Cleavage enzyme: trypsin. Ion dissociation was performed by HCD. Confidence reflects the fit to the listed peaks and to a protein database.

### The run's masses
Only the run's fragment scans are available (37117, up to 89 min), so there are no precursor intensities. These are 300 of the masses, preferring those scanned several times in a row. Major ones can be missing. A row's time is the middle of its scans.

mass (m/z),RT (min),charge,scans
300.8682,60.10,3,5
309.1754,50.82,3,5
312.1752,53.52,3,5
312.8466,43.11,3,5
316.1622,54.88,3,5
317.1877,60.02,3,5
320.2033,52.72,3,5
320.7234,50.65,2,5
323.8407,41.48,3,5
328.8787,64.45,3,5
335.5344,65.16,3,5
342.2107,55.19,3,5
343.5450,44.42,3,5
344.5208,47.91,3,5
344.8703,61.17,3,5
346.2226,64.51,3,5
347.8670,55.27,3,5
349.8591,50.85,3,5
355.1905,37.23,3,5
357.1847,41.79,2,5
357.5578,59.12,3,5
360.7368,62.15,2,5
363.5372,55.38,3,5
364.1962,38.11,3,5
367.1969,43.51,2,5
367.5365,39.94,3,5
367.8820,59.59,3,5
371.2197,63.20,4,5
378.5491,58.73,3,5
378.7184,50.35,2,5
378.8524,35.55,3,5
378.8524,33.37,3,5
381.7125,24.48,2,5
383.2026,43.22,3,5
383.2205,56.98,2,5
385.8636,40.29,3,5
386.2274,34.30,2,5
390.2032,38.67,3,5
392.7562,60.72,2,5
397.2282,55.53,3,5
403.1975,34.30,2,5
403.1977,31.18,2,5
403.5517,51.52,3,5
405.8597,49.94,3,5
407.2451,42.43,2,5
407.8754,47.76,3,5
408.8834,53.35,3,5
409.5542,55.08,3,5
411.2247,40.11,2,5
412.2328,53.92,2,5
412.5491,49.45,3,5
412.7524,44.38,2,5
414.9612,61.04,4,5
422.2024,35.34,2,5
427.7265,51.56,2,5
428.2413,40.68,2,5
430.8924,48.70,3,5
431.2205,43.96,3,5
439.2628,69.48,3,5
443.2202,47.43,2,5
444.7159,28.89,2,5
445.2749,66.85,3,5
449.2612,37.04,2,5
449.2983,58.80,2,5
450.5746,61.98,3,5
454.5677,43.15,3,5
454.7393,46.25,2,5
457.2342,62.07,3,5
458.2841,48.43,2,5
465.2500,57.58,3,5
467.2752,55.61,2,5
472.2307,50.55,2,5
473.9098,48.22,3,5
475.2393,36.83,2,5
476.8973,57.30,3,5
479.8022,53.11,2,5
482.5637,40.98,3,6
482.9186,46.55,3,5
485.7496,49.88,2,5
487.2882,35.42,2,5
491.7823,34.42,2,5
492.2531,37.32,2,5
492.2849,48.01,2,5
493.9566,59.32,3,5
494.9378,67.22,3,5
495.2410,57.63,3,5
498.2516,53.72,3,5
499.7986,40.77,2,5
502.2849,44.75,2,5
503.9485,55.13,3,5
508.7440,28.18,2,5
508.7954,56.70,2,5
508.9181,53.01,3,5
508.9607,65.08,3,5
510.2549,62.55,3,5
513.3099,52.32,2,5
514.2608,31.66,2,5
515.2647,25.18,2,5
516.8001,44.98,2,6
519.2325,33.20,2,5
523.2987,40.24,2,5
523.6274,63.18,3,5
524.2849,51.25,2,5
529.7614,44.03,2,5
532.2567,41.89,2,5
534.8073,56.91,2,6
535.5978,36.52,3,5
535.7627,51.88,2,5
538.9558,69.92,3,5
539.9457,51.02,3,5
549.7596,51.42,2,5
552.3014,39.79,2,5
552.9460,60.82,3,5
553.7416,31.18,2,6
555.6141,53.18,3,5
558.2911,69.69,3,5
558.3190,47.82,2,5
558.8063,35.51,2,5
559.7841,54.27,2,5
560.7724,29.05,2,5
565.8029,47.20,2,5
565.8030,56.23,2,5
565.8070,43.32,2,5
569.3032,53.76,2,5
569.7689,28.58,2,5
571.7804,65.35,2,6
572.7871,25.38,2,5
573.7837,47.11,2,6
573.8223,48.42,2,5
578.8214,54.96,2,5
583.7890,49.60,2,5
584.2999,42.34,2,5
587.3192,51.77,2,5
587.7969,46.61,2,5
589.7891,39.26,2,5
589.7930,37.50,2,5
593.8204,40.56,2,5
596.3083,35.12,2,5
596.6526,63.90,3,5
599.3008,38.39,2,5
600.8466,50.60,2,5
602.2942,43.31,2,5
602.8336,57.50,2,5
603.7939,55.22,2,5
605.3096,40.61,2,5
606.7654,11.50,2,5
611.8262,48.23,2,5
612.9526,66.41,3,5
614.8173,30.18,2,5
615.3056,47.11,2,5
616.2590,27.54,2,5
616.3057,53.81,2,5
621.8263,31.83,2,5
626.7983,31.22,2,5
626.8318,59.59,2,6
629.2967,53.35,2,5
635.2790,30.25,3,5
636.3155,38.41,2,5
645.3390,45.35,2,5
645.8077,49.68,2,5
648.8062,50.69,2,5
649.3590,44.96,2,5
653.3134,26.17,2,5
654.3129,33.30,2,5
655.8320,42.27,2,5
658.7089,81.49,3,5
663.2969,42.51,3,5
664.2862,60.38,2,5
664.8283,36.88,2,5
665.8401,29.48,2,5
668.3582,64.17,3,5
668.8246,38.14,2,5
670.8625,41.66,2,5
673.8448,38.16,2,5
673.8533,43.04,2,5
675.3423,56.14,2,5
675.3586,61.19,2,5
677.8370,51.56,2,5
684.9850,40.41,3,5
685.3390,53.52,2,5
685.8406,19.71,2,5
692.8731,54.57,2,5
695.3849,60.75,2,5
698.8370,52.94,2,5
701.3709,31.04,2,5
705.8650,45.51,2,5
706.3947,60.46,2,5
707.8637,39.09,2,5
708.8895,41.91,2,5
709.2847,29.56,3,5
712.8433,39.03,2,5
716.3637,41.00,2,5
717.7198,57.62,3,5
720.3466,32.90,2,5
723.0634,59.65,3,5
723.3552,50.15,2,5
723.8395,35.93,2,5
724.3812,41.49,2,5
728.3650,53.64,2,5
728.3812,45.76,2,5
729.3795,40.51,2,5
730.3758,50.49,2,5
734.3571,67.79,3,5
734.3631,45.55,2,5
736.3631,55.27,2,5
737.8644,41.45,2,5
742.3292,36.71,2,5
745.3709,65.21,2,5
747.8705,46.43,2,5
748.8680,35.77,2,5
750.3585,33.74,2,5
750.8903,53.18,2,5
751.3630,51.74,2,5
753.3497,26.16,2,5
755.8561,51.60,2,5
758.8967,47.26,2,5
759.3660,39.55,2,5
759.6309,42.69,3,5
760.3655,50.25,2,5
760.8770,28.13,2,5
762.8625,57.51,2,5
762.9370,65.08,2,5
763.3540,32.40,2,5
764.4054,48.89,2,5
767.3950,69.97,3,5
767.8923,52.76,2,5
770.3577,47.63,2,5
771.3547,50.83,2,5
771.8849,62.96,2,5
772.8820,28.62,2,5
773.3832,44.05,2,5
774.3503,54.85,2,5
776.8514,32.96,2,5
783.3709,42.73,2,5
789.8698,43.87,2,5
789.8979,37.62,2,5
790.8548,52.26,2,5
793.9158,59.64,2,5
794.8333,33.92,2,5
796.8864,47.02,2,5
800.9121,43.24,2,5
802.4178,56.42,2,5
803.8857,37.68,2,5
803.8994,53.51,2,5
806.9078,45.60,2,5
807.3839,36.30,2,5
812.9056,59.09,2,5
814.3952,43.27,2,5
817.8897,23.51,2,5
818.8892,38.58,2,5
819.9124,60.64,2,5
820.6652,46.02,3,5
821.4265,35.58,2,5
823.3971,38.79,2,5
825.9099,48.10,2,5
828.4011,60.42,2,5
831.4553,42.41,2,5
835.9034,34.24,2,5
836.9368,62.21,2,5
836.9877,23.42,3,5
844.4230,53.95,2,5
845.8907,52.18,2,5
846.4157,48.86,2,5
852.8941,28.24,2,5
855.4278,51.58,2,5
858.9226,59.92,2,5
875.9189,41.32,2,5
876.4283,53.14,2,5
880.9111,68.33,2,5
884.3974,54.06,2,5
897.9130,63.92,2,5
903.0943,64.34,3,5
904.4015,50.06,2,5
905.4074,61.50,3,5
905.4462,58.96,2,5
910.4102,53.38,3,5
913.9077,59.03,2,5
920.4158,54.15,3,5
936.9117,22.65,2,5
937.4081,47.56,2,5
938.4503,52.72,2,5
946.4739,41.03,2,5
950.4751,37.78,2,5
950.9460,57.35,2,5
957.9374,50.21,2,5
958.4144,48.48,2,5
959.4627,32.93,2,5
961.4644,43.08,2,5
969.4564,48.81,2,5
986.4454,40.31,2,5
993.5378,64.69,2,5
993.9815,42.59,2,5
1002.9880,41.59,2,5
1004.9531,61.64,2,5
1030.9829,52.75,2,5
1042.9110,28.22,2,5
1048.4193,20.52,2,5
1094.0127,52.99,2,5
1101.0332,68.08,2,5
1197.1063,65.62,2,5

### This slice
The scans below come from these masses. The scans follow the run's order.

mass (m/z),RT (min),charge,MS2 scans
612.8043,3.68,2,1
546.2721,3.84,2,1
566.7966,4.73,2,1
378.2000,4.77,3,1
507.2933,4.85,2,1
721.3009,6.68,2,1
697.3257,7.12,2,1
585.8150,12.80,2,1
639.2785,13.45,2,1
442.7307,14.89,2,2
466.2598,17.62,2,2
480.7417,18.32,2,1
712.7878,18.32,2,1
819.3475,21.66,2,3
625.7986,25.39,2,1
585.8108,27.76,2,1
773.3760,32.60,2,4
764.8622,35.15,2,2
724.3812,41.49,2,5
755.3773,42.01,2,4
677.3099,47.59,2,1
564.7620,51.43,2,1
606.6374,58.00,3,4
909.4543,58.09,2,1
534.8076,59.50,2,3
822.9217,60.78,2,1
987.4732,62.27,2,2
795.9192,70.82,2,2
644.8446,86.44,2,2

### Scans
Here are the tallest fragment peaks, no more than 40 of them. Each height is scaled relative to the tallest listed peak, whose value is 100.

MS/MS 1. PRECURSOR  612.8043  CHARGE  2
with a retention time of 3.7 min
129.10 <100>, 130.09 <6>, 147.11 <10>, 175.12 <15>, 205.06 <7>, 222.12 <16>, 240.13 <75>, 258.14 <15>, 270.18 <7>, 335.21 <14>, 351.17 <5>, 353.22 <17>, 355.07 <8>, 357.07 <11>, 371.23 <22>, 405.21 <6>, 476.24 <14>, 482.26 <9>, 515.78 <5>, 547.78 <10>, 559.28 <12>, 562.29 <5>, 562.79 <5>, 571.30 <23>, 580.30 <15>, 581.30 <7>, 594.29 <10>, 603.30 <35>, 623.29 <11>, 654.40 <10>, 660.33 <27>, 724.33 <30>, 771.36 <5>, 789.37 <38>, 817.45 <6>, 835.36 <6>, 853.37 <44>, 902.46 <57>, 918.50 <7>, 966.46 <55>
Fragment annotation: none
Ranking: unidentified

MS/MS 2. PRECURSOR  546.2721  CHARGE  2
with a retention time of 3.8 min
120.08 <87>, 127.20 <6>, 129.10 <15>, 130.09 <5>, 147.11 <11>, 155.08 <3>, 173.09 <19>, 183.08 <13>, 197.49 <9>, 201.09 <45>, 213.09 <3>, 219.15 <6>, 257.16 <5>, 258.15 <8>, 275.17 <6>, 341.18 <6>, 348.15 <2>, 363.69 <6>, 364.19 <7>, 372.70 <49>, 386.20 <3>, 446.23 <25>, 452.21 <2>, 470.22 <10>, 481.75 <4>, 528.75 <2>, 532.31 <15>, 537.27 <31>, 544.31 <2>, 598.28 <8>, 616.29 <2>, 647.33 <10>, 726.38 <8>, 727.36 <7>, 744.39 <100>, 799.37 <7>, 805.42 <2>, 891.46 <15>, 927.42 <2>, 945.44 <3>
Fragment annotation: y6 at 744.39, immonium F at 120.08, y6^2 at 372.70, b2 at 201.09, p-H2O^2 at 537.27, y7^2 at 446.23, a2 at 173.09, y1-H2O at 129.10, y4 at 532.31, y7 at 891.46, b2-H2O at 183.08, y1 at 147.11, y5 at 647.33, internal PDKE at 470.22, y2-NH3 at 258.15, internal PDKEQ at 598.28, y6-H2O at 726.38, y6-NH3^2 at 364.19, y6-NH3 at 727.36, b7-H2O at 799.37, internal PDK at 341.18, y2 at 275.17, y6-H2O^2 at 363.69, y2-H2O at 257.16, y1-NH3 at 130.09, y8^2 at 481.75, y3-H2O at 386.20, internal PD at 213.09, b8 at 945.44, b3 at 348.15, b8-H2O at 927.42
Ranking:
1. EAFPDKEQK (0.99)

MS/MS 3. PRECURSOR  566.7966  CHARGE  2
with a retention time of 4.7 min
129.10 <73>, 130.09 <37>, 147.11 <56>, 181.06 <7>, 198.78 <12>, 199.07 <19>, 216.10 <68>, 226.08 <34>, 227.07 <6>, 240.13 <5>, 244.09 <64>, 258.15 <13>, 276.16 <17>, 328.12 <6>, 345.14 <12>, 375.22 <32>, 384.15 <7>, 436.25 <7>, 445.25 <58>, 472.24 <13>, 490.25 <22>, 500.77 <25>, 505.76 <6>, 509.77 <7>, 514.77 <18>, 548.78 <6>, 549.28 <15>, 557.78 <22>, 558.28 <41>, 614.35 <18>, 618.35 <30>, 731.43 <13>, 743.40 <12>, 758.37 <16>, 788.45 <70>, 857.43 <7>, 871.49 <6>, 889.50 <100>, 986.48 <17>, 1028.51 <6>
Fragment annotation: y8 at 889.50, y1-H2O at 129.10, y7 at 788.45, a2 at 216.10, b2 at 244.09, y8^2 at 445.25, y1 at 147.11, p-NH3^2 at 558.28, y1-NH3 at 130.09, b2-H2O at 226.08, y3 at 375.22, y5 at 618.35, y9-H2O^2 at 500.77, y4 at 490.25, p-H2O^2 at 557.78, b9 at 986.48, y2 at 276.16, b7 at 758.37, y4-H2O at 472.24, y2-H2O at 258.15, y6 at 731.43, b3 at 345.14, y9^2 at 509.77, b8 at 857.43, b4-H2O at 384.15, y8-H2O^2 at 436.25, b2-NH3 at 227.07, b3-NH3 at 328.12, y8-H2O at 871.49
Ranking:
1. NETGIKDVEK (0.99)

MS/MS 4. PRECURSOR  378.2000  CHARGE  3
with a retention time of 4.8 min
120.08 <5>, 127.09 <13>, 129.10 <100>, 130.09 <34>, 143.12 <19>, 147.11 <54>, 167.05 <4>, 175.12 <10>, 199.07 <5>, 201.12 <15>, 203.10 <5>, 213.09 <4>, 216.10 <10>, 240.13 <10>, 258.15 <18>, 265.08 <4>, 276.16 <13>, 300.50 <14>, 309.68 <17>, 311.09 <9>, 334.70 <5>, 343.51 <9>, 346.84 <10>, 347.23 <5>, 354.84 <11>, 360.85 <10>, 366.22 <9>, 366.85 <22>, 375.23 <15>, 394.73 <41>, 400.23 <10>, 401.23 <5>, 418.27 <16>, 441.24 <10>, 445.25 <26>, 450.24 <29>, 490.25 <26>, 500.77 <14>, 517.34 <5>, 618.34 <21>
The same neutral mass as scan 3, in a different charge state and at about the same time. The peaks in common include that scan's y1, y2, y3, y4, y5 and y8^2.
Fragment annotation: y1-H2O at 129.10, y1 at 147.11, y7^2 at 394.73, y1-NH3 at 130.09, y8^2 at 445.25, y4 at 490.25, y5 at 618.34, y2-H2O at 258.15, y5^2 at 309.68, y3 at 375.23, y9-H2O^2 at 500.77, y2 at 276.16, a2 at 216.10, y6^2 at 366.22
Ranking:
1. NETGIKDVEK (0.99)

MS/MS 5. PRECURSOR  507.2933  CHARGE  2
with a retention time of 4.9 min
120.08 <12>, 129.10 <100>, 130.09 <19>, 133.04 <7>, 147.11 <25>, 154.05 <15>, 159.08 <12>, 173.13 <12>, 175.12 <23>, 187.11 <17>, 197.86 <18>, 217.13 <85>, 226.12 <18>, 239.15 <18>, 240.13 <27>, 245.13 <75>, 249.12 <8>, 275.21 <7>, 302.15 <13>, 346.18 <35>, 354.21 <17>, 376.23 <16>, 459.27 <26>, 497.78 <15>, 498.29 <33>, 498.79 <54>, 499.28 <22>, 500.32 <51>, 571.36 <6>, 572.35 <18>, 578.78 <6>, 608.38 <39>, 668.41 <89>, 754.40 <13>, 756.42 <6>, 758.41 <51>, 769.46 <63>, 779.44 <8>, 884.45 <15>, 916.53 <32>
Fragment annotation: y1-H2O at 129.10, y6 at 668.41, a2 at 217.13, b2 at 245.13, y7 at 769.46, y4 at 500.32, b3 at 346.18, p-H2O^2 at 498.29, y8 at 916.53, y1 at 147.11, y1-NH3 at 130.09, internal PQ at 226.12, internal PQK at 354.21, y7-H2O^2 at 376.23, immonium F at 120.08, internal FT at 249.12, y2 at 275.21, y5 at 571.36
Ranking:
1. PFTPAPQKK (0.99)

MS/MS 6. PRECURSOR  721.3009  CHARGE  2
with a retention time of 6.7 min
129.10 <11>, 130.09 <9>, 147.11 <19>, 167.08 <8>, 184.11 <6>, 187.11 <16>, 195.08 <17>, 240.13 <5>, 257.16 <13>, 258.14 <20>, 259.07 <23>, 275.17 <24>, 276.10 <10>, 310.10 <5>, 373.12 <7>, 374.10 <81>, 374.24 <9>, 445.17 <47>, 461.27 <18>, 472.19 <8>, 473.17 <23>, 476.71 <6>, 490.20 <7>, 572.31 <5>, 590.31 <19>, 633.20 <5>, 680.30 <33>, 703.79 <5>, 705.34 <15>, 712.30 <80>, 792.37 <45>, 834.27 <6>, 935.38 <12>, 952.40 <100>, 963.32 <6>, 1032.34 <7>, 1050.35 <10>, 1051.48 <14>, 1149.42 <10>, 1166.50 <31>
Fragment annotation: y8 at 952.40, b3-NH3 at 374.10, p-H2O^2 at 712.30, y7 at 792.37, y10 at 1166.50, y2 at 275.17, b4-NH3 at 473.17, b2-NH3 at 259.07, y2-NH3 at 258.14, y1 at 147.11, y5 at 590.31, y4 at 461.27, internal SV at 187.11, y6 at 705.34, y2-H2O at 257.16, y8-NH3 at 935.38, y1-H2O at 129.10, b2 at 276.10, b10-H2O at 1149.42, b9-H2O at 1050.35, y3 at 374.24, y1-NH3 at 130.09, b4-H2O at 472.19, b3-H2O at 373.12, b4 at 490.20, y8^2 at 476.71, b7-H2O at 834.27, b8-H2O at 963.32, y5-H2O at 572.31, b5-NH3 at 633.20
Ranking:
1. QM[Oxidation]DVC[Carbamidomethyl]SDESVQK (0.99)

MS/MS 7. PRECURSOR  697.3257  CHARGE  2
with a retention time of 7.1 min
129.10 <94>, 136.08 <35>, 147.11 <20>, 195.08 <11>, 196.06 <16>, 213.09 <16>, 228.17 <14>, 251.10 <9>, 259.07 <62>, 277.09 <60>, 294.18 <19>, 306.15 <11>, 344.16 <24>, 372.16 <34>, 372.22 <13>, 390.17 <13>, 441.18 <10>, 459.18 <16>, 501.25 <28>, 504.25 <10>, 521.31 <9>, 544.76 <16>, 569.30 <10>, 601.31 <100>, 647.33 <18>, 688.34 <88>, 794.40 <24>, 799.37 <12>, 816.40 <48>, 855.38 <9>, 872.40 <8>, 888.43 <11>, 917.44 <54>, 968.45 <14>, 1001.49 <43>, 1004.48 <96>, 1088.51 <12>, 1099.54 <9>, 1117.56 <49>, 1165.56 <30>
Fragment annotation: y6 at 601.31, y10 at 1004.48, y7 at 688.34, b2-H2O at 259.07, b2 at 277.09, y9 at 917.44, y11 at 1117.56, y8 at 816.40, b3-H2O at 372.16, b2-CH4SO at 213.09, b3 at 390.17, y8-NH3 at 799.37, y5 at 504.25, y11-H2O at 1099.54
Ranking:
1. EM[Oxidation]ISTQSPGGQSR (0.99)

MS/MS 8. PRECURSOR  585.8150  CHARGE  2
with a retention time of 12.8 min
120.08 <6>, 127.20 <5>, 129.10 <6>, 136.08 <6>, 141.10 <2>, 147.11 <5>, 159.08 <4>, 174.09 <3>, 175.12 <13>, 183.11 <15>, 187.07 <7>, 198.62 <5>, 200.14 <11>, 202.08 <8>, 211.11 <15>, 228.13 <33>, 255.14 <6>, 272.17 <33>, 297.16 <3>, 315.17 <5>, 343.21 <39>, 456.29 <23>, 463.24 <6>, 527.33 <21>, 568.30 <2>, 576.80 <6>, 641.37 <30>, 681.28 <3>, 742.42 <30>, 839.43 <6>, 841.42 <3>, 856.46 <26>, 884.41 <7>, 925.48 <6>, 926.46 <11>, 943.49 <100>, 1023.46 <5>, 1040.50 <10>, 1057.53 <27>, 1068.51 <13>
Fragment annotation: y9 at 943.49, y3 at 343.21, b2 at 228.13, y2 at 272.17, y7 at 742.42, y6 at 641.37, y10 at 1057.53, y8 at 856.46, y4 at 456.29, y5 at 527.33, b2-NH3 at 211.11, y1 at 175.12, y9-NH3 at 926.46, a2 at 200.14, y10-NH3 at 1040.50, internal NS at 202.08, y8-NH3 at 839.43, y9-H2O^2 at 463.24, y9-H2O at 925.48, y2-NH3 at 255.14, p-H2O^2 at 576.80, b3 at 315.17, b3-H2O at 297.16, internal NS-CO at 174.09
Ranking:
1. INSNTNALAPR (0.99)

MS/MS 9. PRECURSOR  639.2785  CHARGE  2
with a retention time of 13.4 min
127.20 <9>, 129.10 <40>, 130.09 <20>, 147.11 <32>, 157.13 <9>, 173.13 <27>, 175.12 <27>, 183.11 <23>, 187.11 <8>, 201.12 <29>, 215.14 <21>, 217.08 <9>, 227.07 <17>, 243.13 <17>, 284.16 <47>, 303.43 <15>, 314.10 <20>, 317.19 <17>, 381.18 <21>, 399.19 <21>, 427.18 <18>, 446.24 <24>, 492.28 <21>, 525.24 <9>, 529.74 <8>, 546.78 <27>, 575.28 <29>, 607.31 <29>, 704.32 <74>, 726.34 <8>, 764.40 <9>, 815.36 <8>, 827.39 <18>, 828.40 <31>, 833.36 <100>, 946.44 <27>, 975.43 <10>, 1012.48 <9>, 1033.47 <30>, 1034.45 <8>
Fragment annotation: y7 at 833.36, y6 at 704.32, y9 at 1033.47, y5 at 575.28, internal SL at 201.12, y1 at 175.12, internal SL-CO at 173.13, y8 at 946.44, y4 at 446.24, internal SL-H2O at 183.11, internal LE-CO at 215.14, b3-H2O at 314.10, b4-H2O at 427.18, b2-H2O at 227.07, internal LE at 243.13, y3 at 317.19, a2 at 217.08, y7-H2O at 815.36
Ranking:
1. EDSLEEEEAAR (0.99)

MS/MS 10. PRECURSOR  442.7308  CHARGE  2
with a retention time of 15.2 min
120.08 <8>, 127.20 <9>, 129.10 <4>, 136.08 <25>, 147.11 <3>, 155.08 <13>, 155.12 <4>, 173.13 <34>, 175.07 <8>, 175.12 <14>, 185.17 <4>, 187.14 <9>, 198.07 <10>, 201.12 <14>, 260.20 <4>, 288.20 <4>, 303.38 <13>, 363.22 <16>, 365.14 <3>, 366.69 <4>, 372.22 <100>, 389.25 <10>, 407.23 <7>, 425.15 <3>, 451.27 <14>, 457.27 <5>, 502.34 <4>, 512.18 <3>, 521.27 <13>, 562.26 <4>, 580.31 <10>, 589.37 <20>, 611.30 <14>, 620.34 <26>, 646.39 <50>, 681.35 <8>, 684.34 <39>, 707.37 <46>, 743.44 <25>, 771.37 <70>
Fragment annotation: y6 at 771.37, y6-CH4SO at 707.37, y5 at 684.34, a2 at 173.13, y5-CH4SO at 620.34, immonium Y at 136.08, b2 at 201.12, y4 at 521.27, y3 at 407.23, y4-CH4SO at 457.27, y1-H2O at 129.10, y2 at 260.20, internal SYNM[Oxidation] at 512.18, internal YNM[Oxidation] at 425.15, y1 at 147.11, internal SYN at 365.14
Ranking:
1. LSYNM[Oxidation]LK (0.99)
Probably mixed in: AAPGSIITR [z=2] - y1 at 175.12, y3 at 389.25, y4 at 502.34, y5 at 589.37, y6 at 646.39, y7 at 743.44

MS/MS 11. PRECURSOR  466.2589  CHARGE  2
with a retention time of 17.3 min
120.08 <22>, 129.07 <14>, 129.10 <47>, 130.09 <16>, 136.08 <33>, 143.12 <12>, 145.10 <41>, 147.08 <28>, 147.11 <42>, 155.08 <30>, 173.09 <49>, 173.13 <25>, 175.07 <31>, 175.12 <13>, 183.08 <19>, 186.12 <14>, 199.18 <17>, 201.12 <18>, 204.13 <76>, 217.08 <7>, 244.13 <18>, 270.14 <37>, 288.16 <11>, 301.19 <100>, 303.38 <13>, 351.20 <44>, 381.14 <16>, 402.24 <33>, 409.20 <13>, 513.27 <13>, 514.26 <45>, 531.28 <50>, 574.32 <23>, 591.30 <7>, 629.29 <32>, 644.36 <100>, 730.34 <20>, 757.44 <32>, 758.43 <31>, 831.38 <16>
Fragment annotation: y3 at 301.19, y6 at 644.36, y2 at 204.13, y5 at 531.28, y1-H2O at 129.10, y1 at 147.11, b3-H2O at 270.14, y4 at 402.24, y7 at 757.44, b2 at 175.07, internal PG at 155.08, a2 at 147.08, internal SI-CO at 173.13, internal SI at 201.12, y1-NH3 at 130.09, y2-H2O at 186.12, y5-H2O at 513.27, b3 at 288.16
Ranking:
1. SSILETPGK (0.99)

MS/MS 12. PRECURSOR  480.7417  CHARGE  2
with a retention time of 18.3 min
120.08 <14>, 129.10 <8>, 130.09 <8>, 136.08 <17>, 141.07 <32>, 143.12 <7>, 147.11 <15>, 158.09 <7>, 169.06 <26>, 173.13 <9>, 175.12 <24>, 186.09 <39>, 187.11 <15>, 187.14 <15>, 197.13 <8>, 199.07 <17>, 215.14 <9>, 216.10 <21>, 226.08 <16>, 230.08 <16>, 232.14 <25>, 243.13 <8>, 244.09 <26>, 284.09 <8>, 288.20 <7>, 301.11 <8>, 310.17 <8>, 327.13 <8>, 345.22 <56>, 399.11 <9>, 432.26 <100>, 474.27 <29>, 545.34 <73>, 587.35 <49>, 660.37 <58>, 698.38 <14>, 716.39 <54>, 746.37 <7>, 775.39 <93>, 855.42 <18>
Fragment annotation: y4 at 432.26, y7 at 775.39, y5 at 545.34, y6 at 660.37, y3 at 345.22, b2 at 186.09, b2-NH3 at 169.06, internal ND at 230.08, b4-NH3 at 399.11, b3 at 301.11, b3-NH3 at 284.09, a2 at 158.09, y2 at 288.20
Ranking:
1. ANDDLSGRL (0.99)

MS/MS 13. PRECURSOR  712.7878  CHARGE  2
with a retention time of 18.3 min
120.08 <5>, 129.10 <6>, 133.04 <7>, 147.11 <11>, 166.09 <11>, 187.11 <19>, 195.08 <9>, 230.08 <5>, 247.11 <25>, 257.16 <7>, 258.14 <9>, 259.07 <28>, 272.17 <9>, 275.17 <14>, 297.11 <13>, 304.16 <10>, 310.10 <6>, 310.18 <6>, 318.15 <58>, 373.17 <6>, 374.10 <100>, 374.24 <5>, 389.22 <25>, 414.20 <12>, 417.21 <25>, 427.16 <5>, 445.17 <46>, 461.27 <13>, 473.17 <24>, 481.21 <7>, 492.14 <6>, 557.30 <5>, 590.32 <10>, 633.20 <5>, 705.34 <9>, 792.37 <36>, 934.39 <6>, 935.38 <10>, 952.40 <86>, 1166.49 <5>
Compared with scan 6, this peptide measures about 17.03 Da lighter. Shared peaks include that scan's y2, y3, y4, y5, y6, y7, y8 and y10. Moved by the same mass: that scan's b2 to 259.07, b4 to 473.17.
Fragment annotation: b3 at 374.10, y8 at 952.40, a4 at 445.17, y7 at 792.37, b2 at 259.07, b4 at 473.17, internal SV at 187.11, y2 at 275.17, y4 at 461.27, y1 at 147.11, y5 at 590.32, y8-NH3 at 935.38, y6 at 705.34, y2-NH3 at 258.14, b2-CH4SO at 195.08, immonium C(cam) at 133.04, y2-H2O at 257.16, internal C[Carbamidomethyl]SDE at 492.14, y8-H2O at 934.39, y1-H2O at 129.10, b3-CH4SO at 310.10, y10 at 1166.49, y3 at 374.24, b5 at 633.20
Ranking:
1. [Gln->pyro-Glu]-QM[Oxidation]DVC[Carbamidomethyl]SDESVQK (0.99)

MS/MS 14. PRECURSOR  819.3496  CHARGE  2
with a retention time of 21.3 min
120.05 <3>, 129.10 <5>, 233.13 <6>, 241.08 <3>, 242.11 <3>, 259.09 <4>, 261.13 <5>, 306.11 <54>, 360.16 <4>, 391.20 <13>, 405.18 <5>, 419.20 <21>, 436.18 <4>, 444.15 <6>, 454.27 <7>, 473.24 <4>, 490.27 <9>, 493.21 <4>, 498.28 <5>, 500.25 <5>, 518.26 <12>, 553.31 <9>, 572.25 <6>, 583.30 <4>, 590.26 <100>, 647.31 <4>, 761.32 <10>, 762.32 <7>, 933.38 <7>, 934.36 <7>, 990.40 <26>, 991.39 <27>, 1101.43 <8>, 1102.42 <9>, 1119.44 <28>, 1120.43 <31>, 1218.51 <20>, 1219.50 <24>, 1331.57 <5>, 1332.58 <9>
Fragment annotation: y5 at 590.26, b3 at 306.11, y11 at 1119.44, y10 at 990.40, b4 at 419.20, y12 at 1218.51, a4 at 391.20, b5 at 518.26, y7 at 761.32, a5 at 490.27, y11-NH3 at 1102.42, y11-H2O at 1101.43, b5-CH4SO at 454.27, internal PGC[Carbamidomethyl]E at 444.15, internal M[Oxidation]I-CO at 233.13, y5-H2O at 572.25, b5-H2O at 500.25, y1-H2O at 129.10, internal M[Oxidation]I at 261.13, b6-CH4SO at 583.30, y3 at 436.18, y4 at 493.21, b6 at 647.31, b3-CH4SO at 242.11
Ranking:
1. TGM[Oxidation]IVEGGDGNPGC[Carbamidomethyl]EK isolated at M+1 (0.55)
2. TGM[Oxidation]IVEGGDGDPGC[Carbamidomethyl]EK (0.35)

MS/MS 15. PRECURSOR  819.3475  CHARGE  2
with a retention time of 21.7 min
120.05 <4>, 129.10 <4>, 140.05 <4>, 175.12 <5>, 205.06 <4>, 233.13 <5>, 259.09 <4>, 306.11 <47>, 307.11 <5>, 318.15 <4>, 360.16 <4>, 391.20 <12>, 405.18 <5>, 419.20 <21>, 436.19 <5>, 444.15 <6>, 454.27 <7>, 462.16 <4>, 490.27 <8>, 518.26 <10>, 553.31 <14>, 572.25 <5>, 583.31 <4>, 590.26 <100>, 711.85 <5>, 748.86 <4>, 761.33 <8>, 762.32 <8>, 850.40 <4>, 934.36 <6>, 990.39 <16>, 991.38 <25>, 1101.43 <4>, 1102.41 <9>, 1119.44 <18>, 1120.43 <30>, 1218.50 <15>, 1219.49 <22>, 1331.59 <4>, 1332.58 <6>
Fragment annotation: y5 at 590.26, b3 at 306.11, y11 at 1120.43, y10 at 991.38, y12 at 1219.49, b4 at 419.20, a4 at 391.20, b5 at 518.26, y11-H2O at 1102.41, y7 at 762.32, a5 at 490.27, b5-CH4SO at 454.27, y13 at 1332.58, y9 at 934.36, y3 at 436.19, y5-H2O at 572.25, y1-H2O at 129.10, b6-CH4SO at 583.31, internal GM[Oxidation] at 205.06, internal GM[Oxidation]I at 318.15
Ranking:
1. TGM[Oxidation]IVEGGDGDPGC[Carbamidomethyl]EK (0.99)

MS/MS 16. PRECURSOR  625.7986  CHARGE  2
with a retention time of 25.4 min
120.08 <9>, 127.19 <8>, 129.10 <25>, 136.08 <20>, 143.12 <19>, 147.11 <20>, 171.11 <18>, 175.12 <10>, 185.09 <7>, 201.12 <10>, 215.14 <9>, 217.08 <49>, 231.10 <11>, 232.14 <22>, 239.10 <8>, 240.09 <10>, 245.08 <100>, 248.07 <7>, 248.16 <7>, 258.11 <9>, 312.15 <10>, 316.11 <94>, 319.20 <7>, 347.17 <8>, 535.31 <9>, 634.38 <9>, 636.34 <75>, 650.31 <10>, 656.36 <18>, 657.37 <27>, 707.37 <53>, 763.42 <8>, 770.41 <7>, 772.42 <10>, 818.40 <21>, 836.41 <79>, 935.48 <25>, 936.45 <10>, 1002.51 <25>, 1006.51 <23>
Fragment annotation: b2 at 245.08, b3 at 316.11, y8 at 836.41, y6 at 636.34, y7 at 707.37, a2 at 217.08, y9 at 935.48, y1-H2O at 129.10, y10 at 1006.51, y8-H2O at 818.40, immonium Y at 136.08, y1 at 147.11, internal AV-CO at 143.12, internal AV at 171.11, y3 at 319.20, y2 at 248.16
Ranking:
1. DEAVEAPGYATK (0.99)

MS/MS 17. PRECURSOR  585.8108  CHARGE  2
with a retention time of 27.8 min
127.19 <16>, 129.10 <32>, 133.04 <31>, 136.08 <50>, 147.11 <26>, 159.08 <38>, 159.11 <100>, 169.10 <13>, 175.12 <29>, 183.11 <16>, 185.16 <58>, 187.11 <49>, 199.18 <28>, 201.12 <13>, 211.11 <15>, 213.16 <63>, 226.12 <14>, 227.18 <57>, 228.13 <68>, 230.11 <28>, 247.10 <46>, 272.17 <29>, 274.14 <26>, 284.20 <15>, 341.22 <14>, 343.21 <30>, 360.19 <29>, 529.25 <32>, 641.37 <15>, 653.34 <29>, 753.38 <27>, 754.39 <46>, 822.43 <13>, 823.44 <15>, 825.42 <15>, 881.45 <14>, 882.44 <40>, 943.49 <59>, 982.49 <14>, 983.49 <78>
Same precursor as scan 8, but 15 min later. The peaks in common include scan 8's b2, y1, y2, y3, y6 and y9.
Fragment annotation: b2 at 228.13, y9 at 943.49, y3 at 343.21, y2 at 272.17, y1 at 175.12, b2-NH3 at 211.11, y6 at 641.37, b9-H2O at 881.45
Ranking:
1. INSNTNALAPR (0.90)

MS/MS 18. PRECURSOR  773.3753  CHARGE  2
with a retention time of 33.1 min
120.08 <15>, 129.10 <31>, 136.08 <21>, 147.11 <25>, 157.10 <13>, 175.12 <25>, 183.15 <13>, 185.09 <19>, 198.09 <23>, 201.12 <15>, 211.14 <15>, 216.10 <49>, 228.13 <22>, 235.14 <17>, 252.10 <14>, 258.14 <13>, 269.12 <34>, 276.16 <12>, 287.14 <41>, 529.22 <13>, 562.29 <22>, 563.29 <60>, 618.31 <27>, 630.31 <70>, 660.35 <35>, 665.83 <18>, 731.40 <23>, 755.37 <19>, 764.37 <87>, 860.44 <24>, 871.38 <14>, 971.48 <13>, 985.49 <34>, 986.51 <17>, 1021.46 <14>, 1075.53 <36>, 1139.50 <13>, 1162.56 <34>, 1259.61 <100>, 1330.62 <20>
Fragment annotation: y11 at 1259.61, p-H2O^2 at 764.37, y11^2 at 630.31, b2 at 216.10, b3 at 287.14, y9 at 1075.53, b3-H2O at 269.12, y10 at 1162.56, y1-H2O at 129.10, y5 at 618.31, y1 at 147.11, y7 at 860.44, y6 at 731.40, b2-H2O at 198.09, internal IN at 228.13, internal PS at 185.09, y12^2 at 665.83, b11-H2O at 1139.50, internal PSSQE at 529.22, y8-NH3 at 971.48, y2-H2O at 258.14, internal PS-CO at 157.10, y2 at 276.16
Ranking:
1. QSAPSSQEINDLEK (0.99)

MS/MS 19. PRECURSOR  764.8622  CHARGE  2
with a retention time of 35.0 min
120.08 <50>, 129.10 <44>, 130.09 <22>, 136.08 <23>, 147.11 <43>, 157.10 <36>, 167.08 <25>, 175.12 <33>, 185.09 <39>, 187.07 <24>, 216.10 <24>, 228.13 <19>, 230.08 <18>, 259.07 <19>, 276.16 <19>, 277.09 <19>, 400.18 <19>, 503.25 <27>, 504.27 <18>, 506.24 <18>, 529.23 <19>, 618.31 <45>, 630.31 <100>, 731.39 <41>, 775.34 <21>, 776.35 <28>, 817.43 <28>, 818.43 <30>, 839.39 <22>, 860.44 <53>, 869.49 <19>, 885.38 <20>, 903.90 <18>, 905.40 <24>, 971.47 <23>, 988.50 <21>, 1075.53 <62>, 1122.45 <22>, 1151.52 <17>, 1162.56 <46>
Against scan 18, this peptide measures about 17.03 Da lighter. The peaks in common include that scan's y1, y2, y5, y6, y7, y9, y10 and y11^2.
Fragment annotation: y11^2 at 630.31, y9 at 1075.53, y7 at 860.44, y10 at 1162.56, y5 at 618.31, y1-H2O at 129.10, y1 at 147.11, y6 at 731.39, internal PS at 185.09, internal PS-CO at 157.10, internal PS-H2O at 167.08, internal SQ at 216.10, y8-NH3 at 971.47, y1-NH3 at 130.09, y8 at 988.50, internal PSSQ at 400.18, internal IN at 228.13, y2 at 276.16, internal ND at 230.08, y4 at 504.27
Ranking:
1. [Gln->pyro-Glu]-QSAPSSQEINDLEK (0.99)

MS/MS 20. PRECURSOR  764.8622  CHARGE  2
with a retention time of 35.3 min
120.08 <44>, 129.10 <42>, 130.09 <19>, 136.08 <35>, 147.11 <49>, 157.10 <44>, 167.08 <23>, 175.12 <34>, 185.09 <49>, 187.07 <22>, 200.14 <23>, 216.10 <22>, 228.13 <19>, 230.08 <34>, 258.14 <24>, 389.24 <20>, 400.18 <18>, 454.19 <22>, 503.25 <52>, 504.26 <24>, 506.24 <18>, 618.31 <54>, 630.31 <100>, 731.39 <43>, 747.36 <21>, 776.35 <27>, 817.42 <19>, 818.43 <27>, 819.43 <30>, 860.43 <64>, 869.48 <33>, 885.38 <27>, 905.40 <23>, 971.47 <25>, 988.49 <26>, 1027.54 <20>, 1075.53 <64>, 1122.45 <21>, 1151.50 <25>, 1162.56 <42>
The same precursor as scan 19 and at about the same time. The peaks in common include scan 19's y4, y5, y6, y7, y8, y9, y10 and y11^2.
Fragment annotation: y11^2 at 630.31, y7 at 860.43, y9 at 1075.53, y5 at 618.31, y1 at 147.11, internal PS at 185.09, internal PS-CO at 157.10, y6 at 731.39, y10 at 1162.56, y1-H2O at 129.10, internal ND at 230.08, y8 at 988.49, y8-NH3 at 971.47, y2-H2O at 258.14, y4 at 504.26, internal IN-CO at 200.14, internal PS-H2O at 167.08, internal SQ at 216.10, b5 at 454.19, y3 at 389.24, internal IN at 228.13, y1-NH3 at 130.09, internal PSSQ at 400.18
Ranking:
1. [Gln->pyro-Glu]-QSAPSSQEINDLEK (0.99)

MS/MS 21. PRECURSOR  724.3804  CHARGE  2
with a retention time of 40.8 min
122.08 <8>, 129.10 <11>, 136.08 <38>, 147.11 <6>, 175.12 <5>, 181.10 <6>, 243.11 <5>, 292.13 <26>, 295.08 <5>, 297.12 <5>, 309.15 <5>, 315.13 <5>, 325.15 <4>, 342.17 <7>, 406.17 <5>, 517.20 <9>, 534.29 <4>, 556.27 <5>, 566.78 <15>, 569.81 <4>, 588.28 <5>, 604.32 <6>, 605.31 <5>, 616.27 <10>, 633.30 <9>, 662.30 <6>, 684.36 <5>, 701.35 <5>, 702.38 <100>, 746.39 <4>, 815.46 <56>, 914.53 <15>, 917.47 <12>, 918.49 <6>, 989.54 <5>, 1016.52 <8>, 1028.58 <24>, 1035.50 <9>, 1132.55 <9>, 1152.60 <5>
Fragment annotation: y8 at 702.38, y9 at 815.46, immonium Y at 136.08, b3 at 292.13, y11 at 1028.58, y10 at 914.53, y1-H2O at 129.10, b6-NH3 at 616.27, b6 at 633.30, b5-NH3 at 517.20, internal QNV at 342.17, y1 at 147.11, y8-H2O at 684.36, internal QN at 243.11, internal YQN at 406.17, y12-H2O^2 at 569.81, y6 at 534.29, b7 at 746.39
Ranking:
1. GAYQNVIPASTGAAK (0.99)
Probably mixed in: EANPPYIGDDEVK [z=2] - b3 at 315.13, y6 at 662.30, y9 at 1035.50, y10 at 1132.55

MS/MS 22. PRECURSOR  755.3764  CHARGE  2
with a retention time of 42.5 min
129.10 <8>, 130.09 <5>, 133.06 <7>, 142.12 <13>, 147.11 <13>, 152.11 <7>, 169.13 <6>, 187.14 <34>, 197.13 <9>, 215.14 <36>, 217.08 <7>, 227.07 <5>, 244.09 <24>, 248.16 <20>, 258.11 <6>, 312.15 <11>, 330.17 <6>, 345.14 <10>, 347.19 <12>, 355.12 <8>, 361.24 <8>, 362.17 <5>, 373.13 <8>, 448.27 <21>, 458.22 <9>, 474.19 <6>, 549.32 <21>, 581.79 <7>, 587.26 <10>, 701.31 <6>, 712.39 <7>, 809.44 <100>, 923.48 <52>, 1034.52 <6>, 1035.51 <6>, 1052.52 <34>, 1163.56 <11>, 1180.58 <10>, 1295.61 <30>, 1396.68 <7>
Fragment annotation: y7 at 809.44, y8 at 923.48, b2 at 215.14, a2 at 187.14, y9 at 1052.52, y11 at 1295.61, internal DQ at 244.09, y4 at 448.27, y5 at 549.32, y2 at 248.16, y1 at 147.11, b3-H2O at 312.15, y10-NH3 at 1163.56, internal TDQ at 345.14, y10 at 1180.58, b5 at 587.26, b2-H2O at 197.13, b4 at 458.22, internal DQE-H2O at 355.12, internal DQE at 373.13, y1-H2O at 129.10, y3 at 361.24, y10-H2O^2 at 581.79, internal TD at 217.08, y6 at 712.39, internal QE at 258.11, y9-H2O at 1034.52, b6 at 701.31, y9-NH3 at 1035.51, b3 at 330.17, internal PYT at 362.17, y1-NH3 at 130.09
Ranking:
1. LTDQENPYTSLTK (0.99)

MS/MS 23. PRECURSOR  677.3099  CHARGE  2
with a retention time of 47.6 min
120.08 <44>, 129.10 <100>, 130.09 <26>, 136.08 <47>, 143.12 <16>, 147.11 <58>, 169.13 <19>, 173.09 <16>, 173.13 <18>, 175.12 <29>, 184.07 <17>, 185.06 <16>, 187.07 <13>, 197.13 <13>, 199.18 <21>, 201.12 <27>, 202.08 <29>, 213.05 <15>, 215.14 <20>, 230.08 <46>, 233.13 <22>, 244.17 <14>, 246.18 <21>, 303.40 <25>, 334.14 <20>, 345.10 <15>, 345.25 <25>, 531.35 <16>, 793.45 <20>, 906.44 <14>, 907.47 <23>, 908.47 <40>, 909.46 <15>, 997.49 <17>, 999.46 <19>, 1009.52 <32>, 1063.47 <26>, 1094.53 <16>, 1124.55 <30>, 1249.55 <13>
Fragment annotation: y1-H2O at 129.10, y1 at 147.11, b2 at 230.08, immonium F at 120.08, y8 at 908.47, y9 at 1009.52, y10 at 1124.55, a2 at 202.08, y1-NH3 at 130.09, y3 at 345.25, y2 at 246.18, y7 at 793.45, y5 at 531.35, b2-NH3 at 213.05, b3 at 345.10
Ranking:
1. NDDTDDFSVVVK (0.99)

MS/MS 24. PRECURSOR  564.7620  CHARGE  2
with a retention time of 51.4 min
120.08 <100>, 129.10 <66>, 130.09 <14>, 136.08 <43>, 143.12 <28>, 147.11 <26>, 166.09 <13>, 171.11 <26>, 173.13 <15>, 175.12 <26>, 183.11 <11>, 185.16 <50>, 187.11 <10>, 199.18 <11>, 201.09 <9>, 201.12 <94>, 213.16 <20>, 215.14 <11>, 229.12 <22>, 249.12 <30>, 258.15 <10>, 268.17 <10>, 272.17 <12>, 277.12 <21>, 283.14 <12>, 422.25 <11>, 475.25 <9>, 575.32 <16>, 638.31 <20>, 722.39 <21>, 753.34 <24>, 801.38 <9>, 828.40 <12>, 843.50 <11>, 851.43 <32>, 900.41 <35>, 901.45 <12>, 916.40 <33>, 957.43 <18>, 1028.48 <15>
Fragment annotation: immonium F at 120.08, a2 at 201.12, y1-H2O at 129.10, immonium Y at 136.08, y7 at 900.41, y1 at 147.11, y6 at 753.34, b2 at 229.12, y5 at 638.31, y1-NH3 at 130.09, y2-NH3 at 258.15, y4 at 475.25, internal AE at 201.09
Ranking:
1. DLFDYAEQK (0.99)

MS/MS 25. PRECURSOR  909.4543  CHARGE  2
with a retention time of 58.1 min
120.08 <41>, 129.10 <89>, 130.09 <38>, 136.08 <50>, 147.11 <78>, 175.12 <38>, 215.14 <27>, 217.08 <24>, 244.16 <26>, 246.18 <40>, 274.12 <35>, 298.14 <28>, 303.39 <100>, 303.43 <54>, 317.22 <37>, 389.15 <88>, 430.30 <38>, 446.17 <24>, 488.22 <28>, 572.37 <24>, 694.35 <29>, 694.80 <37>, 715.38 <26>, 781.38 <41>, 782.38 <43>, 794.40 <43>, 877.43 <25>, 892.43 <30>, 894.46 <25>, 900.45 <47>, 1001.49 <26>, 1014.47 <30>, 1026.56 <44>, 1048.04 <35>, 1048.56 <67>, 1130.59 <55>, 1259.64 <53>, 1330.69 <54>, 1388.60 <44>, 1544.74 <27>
Fragment annotation: y1-H2O at 129.10, b3 at 389.15, y1 at 147.11, y11 at 1130.59, y13 at 1330.69, y12 at 1259.64, p-H2O^2 at 900.45, b13 at 1388.60, y2 at 246.18, y4 at 430.30, y1-NH3 at 130.09, y3 at 317.22, b13^2 at 694.80, b2 at 274.12, b4 at 488.22, y14^2 at 715.38, internal C[Carbamidomethyl]DVA at 446.17
Ranking:
1. IC[Carbamidomethyl]DVAEGDKADVDIAVK (0.99)

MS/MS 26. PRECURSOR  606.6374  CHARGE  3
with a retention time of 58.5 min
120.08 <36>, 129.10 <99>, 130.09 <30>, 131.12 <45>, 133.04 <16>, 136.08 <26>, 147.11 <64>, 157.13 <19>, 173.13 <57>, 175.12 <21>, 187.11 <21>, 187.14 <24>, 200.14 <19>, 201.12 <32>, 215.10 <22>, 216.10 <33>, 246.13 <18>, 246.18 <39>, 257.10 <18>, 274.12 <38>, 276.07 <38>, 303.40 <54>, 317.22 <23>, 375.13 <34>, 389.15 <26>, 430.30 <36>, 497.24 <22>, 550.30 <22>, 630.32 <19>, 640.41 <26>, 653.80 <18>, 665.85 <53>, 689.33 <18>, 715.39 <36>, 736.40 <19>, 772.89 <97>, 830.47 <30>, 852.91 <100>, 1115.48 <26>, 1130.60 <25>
Same neutral mass as scan 25, at another charge and at about the same time. Shared peaks include that scan's b2, b3, y1, y2, y3, y4, y11 and y14^2.
Fragment annotation: y16^2 at 852.91, y1-H2O at 129.10, y15^2 at 772.89, y1 at 147.11, y13^2 at 665.85, y2 at 246.18, internal C[Carbamidomethyl]D at 276.07, b2 at 274.12, y4 at 430.30, y14^2 at 715.39, internal C[Carbamidomethyl]DV at 375.13, y8 at 830.47, y1-NH3 at 130.09, b3 at 389.15, y11 at 1130.60, y3 at 317.22, internal DV at 215.10, internal DV-CO at 187.11, internal KA at 200.14, y12^2 at 630.32, a2 at 246.13, immonium C(cam) at 133.04
Ranking:
1. IC[Carbamidomethyl]DVAEGDKADVDIAVK (0.99)

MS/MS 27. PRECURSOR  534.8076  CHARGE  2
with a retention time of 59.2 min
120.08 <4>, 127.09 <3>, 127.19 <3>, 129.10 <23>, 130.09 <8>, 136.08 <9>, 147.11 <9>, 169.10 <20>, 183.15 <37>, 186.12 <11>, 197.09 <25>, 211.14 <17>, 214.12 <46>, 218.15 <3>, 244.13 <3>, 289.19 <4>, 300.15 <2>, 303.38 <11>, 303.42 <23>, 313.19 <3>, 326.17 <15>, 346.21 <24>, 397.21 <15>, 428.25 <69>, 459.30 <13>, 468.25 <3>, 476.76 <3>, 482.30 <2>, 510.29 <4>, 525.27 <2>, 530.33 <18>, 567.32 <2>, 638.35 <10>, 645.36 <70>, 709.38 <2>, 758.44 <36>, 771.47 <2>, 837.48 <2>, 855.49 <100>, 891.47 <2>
Fragment annotation: none
Ranking: not identified

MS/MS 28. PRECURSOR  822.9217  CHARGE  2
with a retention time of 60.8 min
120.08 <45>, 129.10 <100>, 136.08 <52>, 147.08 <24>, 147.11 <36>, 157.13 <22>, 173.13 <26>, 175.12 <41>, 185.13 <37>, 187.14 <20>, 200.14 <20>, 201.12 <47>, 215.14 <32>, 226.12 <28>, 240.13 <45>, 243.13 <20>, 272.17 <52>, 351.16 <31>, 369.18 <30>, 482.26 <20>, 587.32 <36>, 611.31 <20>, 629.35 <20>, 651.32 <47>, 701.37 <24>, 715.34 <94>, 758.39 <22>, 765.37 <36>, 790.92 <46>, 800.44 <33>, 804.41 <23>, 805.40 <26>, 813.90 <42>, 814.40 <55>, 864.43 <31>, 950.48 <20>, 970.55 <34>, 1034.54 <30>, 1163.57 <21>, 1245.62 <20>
Fragment annotation: y1-H2O at 129.10, p-NH3^2 at 814.40, y5 at 651.32, p-CH4SO^2 at 790.92, b2 at 240.13, y5-CH4SO at 587.32, y1 at 147.11, y6 at 765.37, y7-CH4SO at 800.44, y7 at 864.43, b3-H2O at 351.16, b3 at 369.18, y9 at 1034.54, y6-CH4SO at 701.37, b4 at 482.26, b5 at 611.31
Ranking:
1. [Gln->pyro-Glu]-QKELEGIVNPIM[Oxidation]M[Oxidation]K (0.99)

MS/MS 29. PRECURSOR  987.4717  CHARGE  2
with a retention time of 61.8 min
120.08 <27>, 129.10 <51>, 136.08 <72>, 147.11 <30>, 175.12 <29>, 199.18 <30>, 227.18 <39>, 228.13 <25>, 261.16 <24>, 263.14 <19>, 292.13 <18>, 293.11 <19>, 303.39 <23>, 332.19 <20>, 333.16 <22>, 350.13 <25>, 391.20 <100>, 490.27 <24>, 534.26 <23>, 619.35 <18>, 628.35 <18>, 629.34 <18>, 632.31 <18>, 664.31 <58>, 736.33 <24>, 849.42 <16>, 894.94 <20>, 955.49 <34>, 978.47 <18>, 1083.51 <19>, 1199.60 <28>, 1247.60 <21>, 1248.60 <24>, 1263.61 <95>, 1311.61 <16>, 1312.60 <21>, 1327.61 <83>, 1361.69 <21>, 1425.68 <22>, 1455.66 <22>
Fragment annotation: y12-CH4SO at 1263.61, y12 at 1327.61, immonium Y at 136.08, y12^2 at 664.31, y1-H2O at 129.10, b2 at 227.18, y1 at 147.11, a2 at 199.18, immonium F at 120.08, internal YEG at 350.13, y7 at 736.33, y3 at 261.16, y14 at 1455.66, y4 at 332.19, internal YE at 293.11, y10 at 1083.51, y12-CH4SO^2 at 632.31, b6-H2O at 629.34, b9 at 978.47, y8 at 849.42
Ranking:
1. LLYEGAPM[Oxidation]SFIM[Oxidation]EQAGGK (0.99)

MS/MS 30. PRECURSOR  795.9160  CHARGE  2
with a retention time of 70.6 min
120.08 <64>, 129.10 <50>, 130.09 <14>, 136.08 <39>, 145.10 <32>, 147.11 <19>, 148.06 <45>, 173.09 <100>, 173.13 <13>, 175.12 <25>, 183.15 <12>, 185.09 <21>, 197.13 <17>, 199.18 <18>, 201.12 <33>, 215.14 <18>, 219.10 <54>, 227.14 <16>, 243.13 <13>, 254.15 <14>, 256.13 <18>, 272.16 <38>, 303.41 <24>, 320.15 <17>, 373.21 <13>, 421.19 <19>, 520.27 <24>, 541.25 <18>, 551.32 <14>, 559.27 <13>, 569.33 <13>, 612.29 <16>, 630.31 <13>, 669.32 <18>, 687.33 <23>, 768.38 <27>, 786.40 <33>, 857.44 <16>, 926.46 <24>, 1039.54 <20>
Fragment annotation: b2 at 173.09, y2 at 219.10, y1 at 148.06, b3 at 272.16, internal VT at 201.12, b9 at 786.40, a2 at 145.10, b9-H2O at 768.38, b11-H2O at 926.46, b8 at 687.33, b12-H2O at 1039.54, y4 at 421.19, internal LT at 215.14, b6-H2O at 541.25, b8-H2O at 669.32, y3 at 320.15, internal LT-H2O at 197.13, b7-H2O at 612.29, b10 at 857.44, b3-H2O at 254.15, b6 at 559.27, b7 at 630.31, internal VT-CO at 173.13, b4 at 373.21
Ranking:
1. TAVTDAAGVASLLTTAE (0.99)

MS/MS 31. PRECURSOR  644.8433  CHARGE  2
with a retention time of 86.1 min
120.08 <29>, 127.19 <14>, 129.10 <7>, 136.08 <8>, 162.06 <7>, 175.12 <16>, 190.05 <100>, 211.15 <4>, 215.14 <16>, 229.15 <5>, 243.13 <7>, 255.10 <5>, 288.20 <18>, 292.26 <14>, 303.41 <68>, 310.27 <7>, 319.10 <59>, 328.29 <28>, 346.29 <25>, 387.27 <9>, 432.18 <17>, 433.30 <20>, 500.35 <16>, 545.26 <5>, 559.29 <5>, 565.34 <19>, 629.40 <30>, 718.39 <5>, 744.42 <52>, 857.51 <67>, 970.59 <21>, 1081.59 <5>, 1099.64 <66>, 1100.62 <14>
Fragment annotation: b1 at 190.05, y7 at 857.51, y9 at 1099.64, b2 at 319.10, y6 at 744.42, y5 at 629.40, y8 at 970.59, y2 at 288.20, b3 at 432.18, y1 at 175.12, y4 at 500.35, internal EL-CO at 215.14, y3 at 387.27, internal EL at 243.13, a1 at 162.06, b4 at 545.26, b2-CH4SO at 255.10
Ranking:
1. [Acetyl]-M[Oxidation]ELLDELVLR (0.99)

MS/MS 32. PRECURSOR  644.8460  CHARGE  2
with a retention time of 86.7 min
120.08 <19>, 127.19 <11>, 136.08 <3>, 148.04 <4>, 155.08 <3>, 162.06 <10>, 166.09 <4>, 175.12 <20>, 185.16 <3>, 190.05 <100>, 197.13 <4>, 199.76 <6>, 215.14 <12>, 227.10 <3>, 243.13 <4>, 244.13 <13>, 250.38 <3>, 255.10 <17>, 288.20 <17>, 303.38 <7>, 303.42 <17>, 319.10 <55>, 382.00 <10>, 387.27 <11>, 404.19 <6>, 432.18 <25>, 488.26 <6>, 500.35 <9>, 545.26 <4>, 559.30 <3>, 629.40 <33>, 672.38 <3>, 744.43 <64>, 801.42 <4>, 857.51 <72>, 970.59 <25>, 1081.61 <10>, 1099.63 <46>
Same precursor as scan 31. The peaks in common include that scan's y2, y3, y4, y5, y6, y7, y8 and y9.
Fragment annotation: b1 at 190.05, y7 at 857.51, y6 at 744.43, b2 at 319.10, y9 at 1099.63, y5 at 629.40, y8 at 970.59, b3 at 432.18, y1 at 175.12, y2 at 288.20, b2-CH4SO at 255.10, internal EL-CO at 215.14, y3 at 387.27, a1 at 162.06, y9-H2O at 1081.61, y4 at 500.35, a3 at 404.19, b4 at 545.26, internal EL at 243.13
Ranking:
1. [Acetyl]-M[Oxidation]ELLDELVLR (0.99)

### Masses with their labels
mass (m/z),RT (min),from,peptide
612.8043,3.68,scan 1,unlabelled
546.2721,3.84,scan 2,EAFPDKEQK
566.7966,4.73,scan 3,NETGIKDVEK
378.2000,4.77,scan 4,NETGIKDVEK
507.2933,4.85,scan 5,PFTPAPQKK
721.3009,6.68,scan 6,QM[Oxidation]DVC[Carbamidomethyl]SDESVQK
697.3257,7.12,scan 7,EM[Oxidation]ISTQSPGGQSR
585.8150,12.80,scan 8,INSNTNALAPR
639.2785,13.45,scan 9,EDSLEEEEAAR
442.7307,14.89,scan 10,LSYNM[Oxidation]LK
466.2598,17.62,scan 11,SSILETPGK
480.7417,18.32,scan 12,ANDDLSGRL
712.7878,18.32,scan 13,[Gln->pyro-Glu]-QM[Oxidation]DVC[Carbamidomethyl]SDESVQK
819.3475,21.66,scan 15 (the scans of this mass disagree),TGM[Oxidation]IVEGGDGDPGC[Carbamidomethyl]EK
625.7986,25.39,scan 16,DEAVEAPGYATK
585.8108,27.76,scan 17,INSNTNALAPR
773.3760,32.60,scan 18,QSAPSSQEINDLEK
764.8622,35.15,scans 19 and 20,[Gln->pyro-Glu]-QSAPSSQEINDLEK
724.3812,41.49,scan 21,GAYQNVIPASTGAAK
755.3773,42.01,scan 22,LTDQENPYTSLTK
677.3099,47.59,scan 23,NDDTDDFSVVVK
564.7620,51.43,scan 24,DLFDYAEQK
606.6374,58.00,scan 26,IC[Carbamidomethyl]DVAEGDKADVDIAVK
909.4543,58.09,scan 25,IC[Carbamidomethyl]DVAEGDKADVDIAVK
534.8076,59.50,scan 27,unlabelled
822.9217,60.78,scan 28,[Gln->pyro-Glu]-QKELEGIVNPIM[Oxidation]M[Oxidation]K
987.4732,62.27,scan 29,LLYEGAPM[Oxidation]SFIM[Oxidation]EQAGGK
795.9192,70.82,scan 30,TAVTDAAGVASLLTTAE
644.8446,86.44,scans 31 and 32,[Acetyl]-M[Oxidation]ELLDELVLR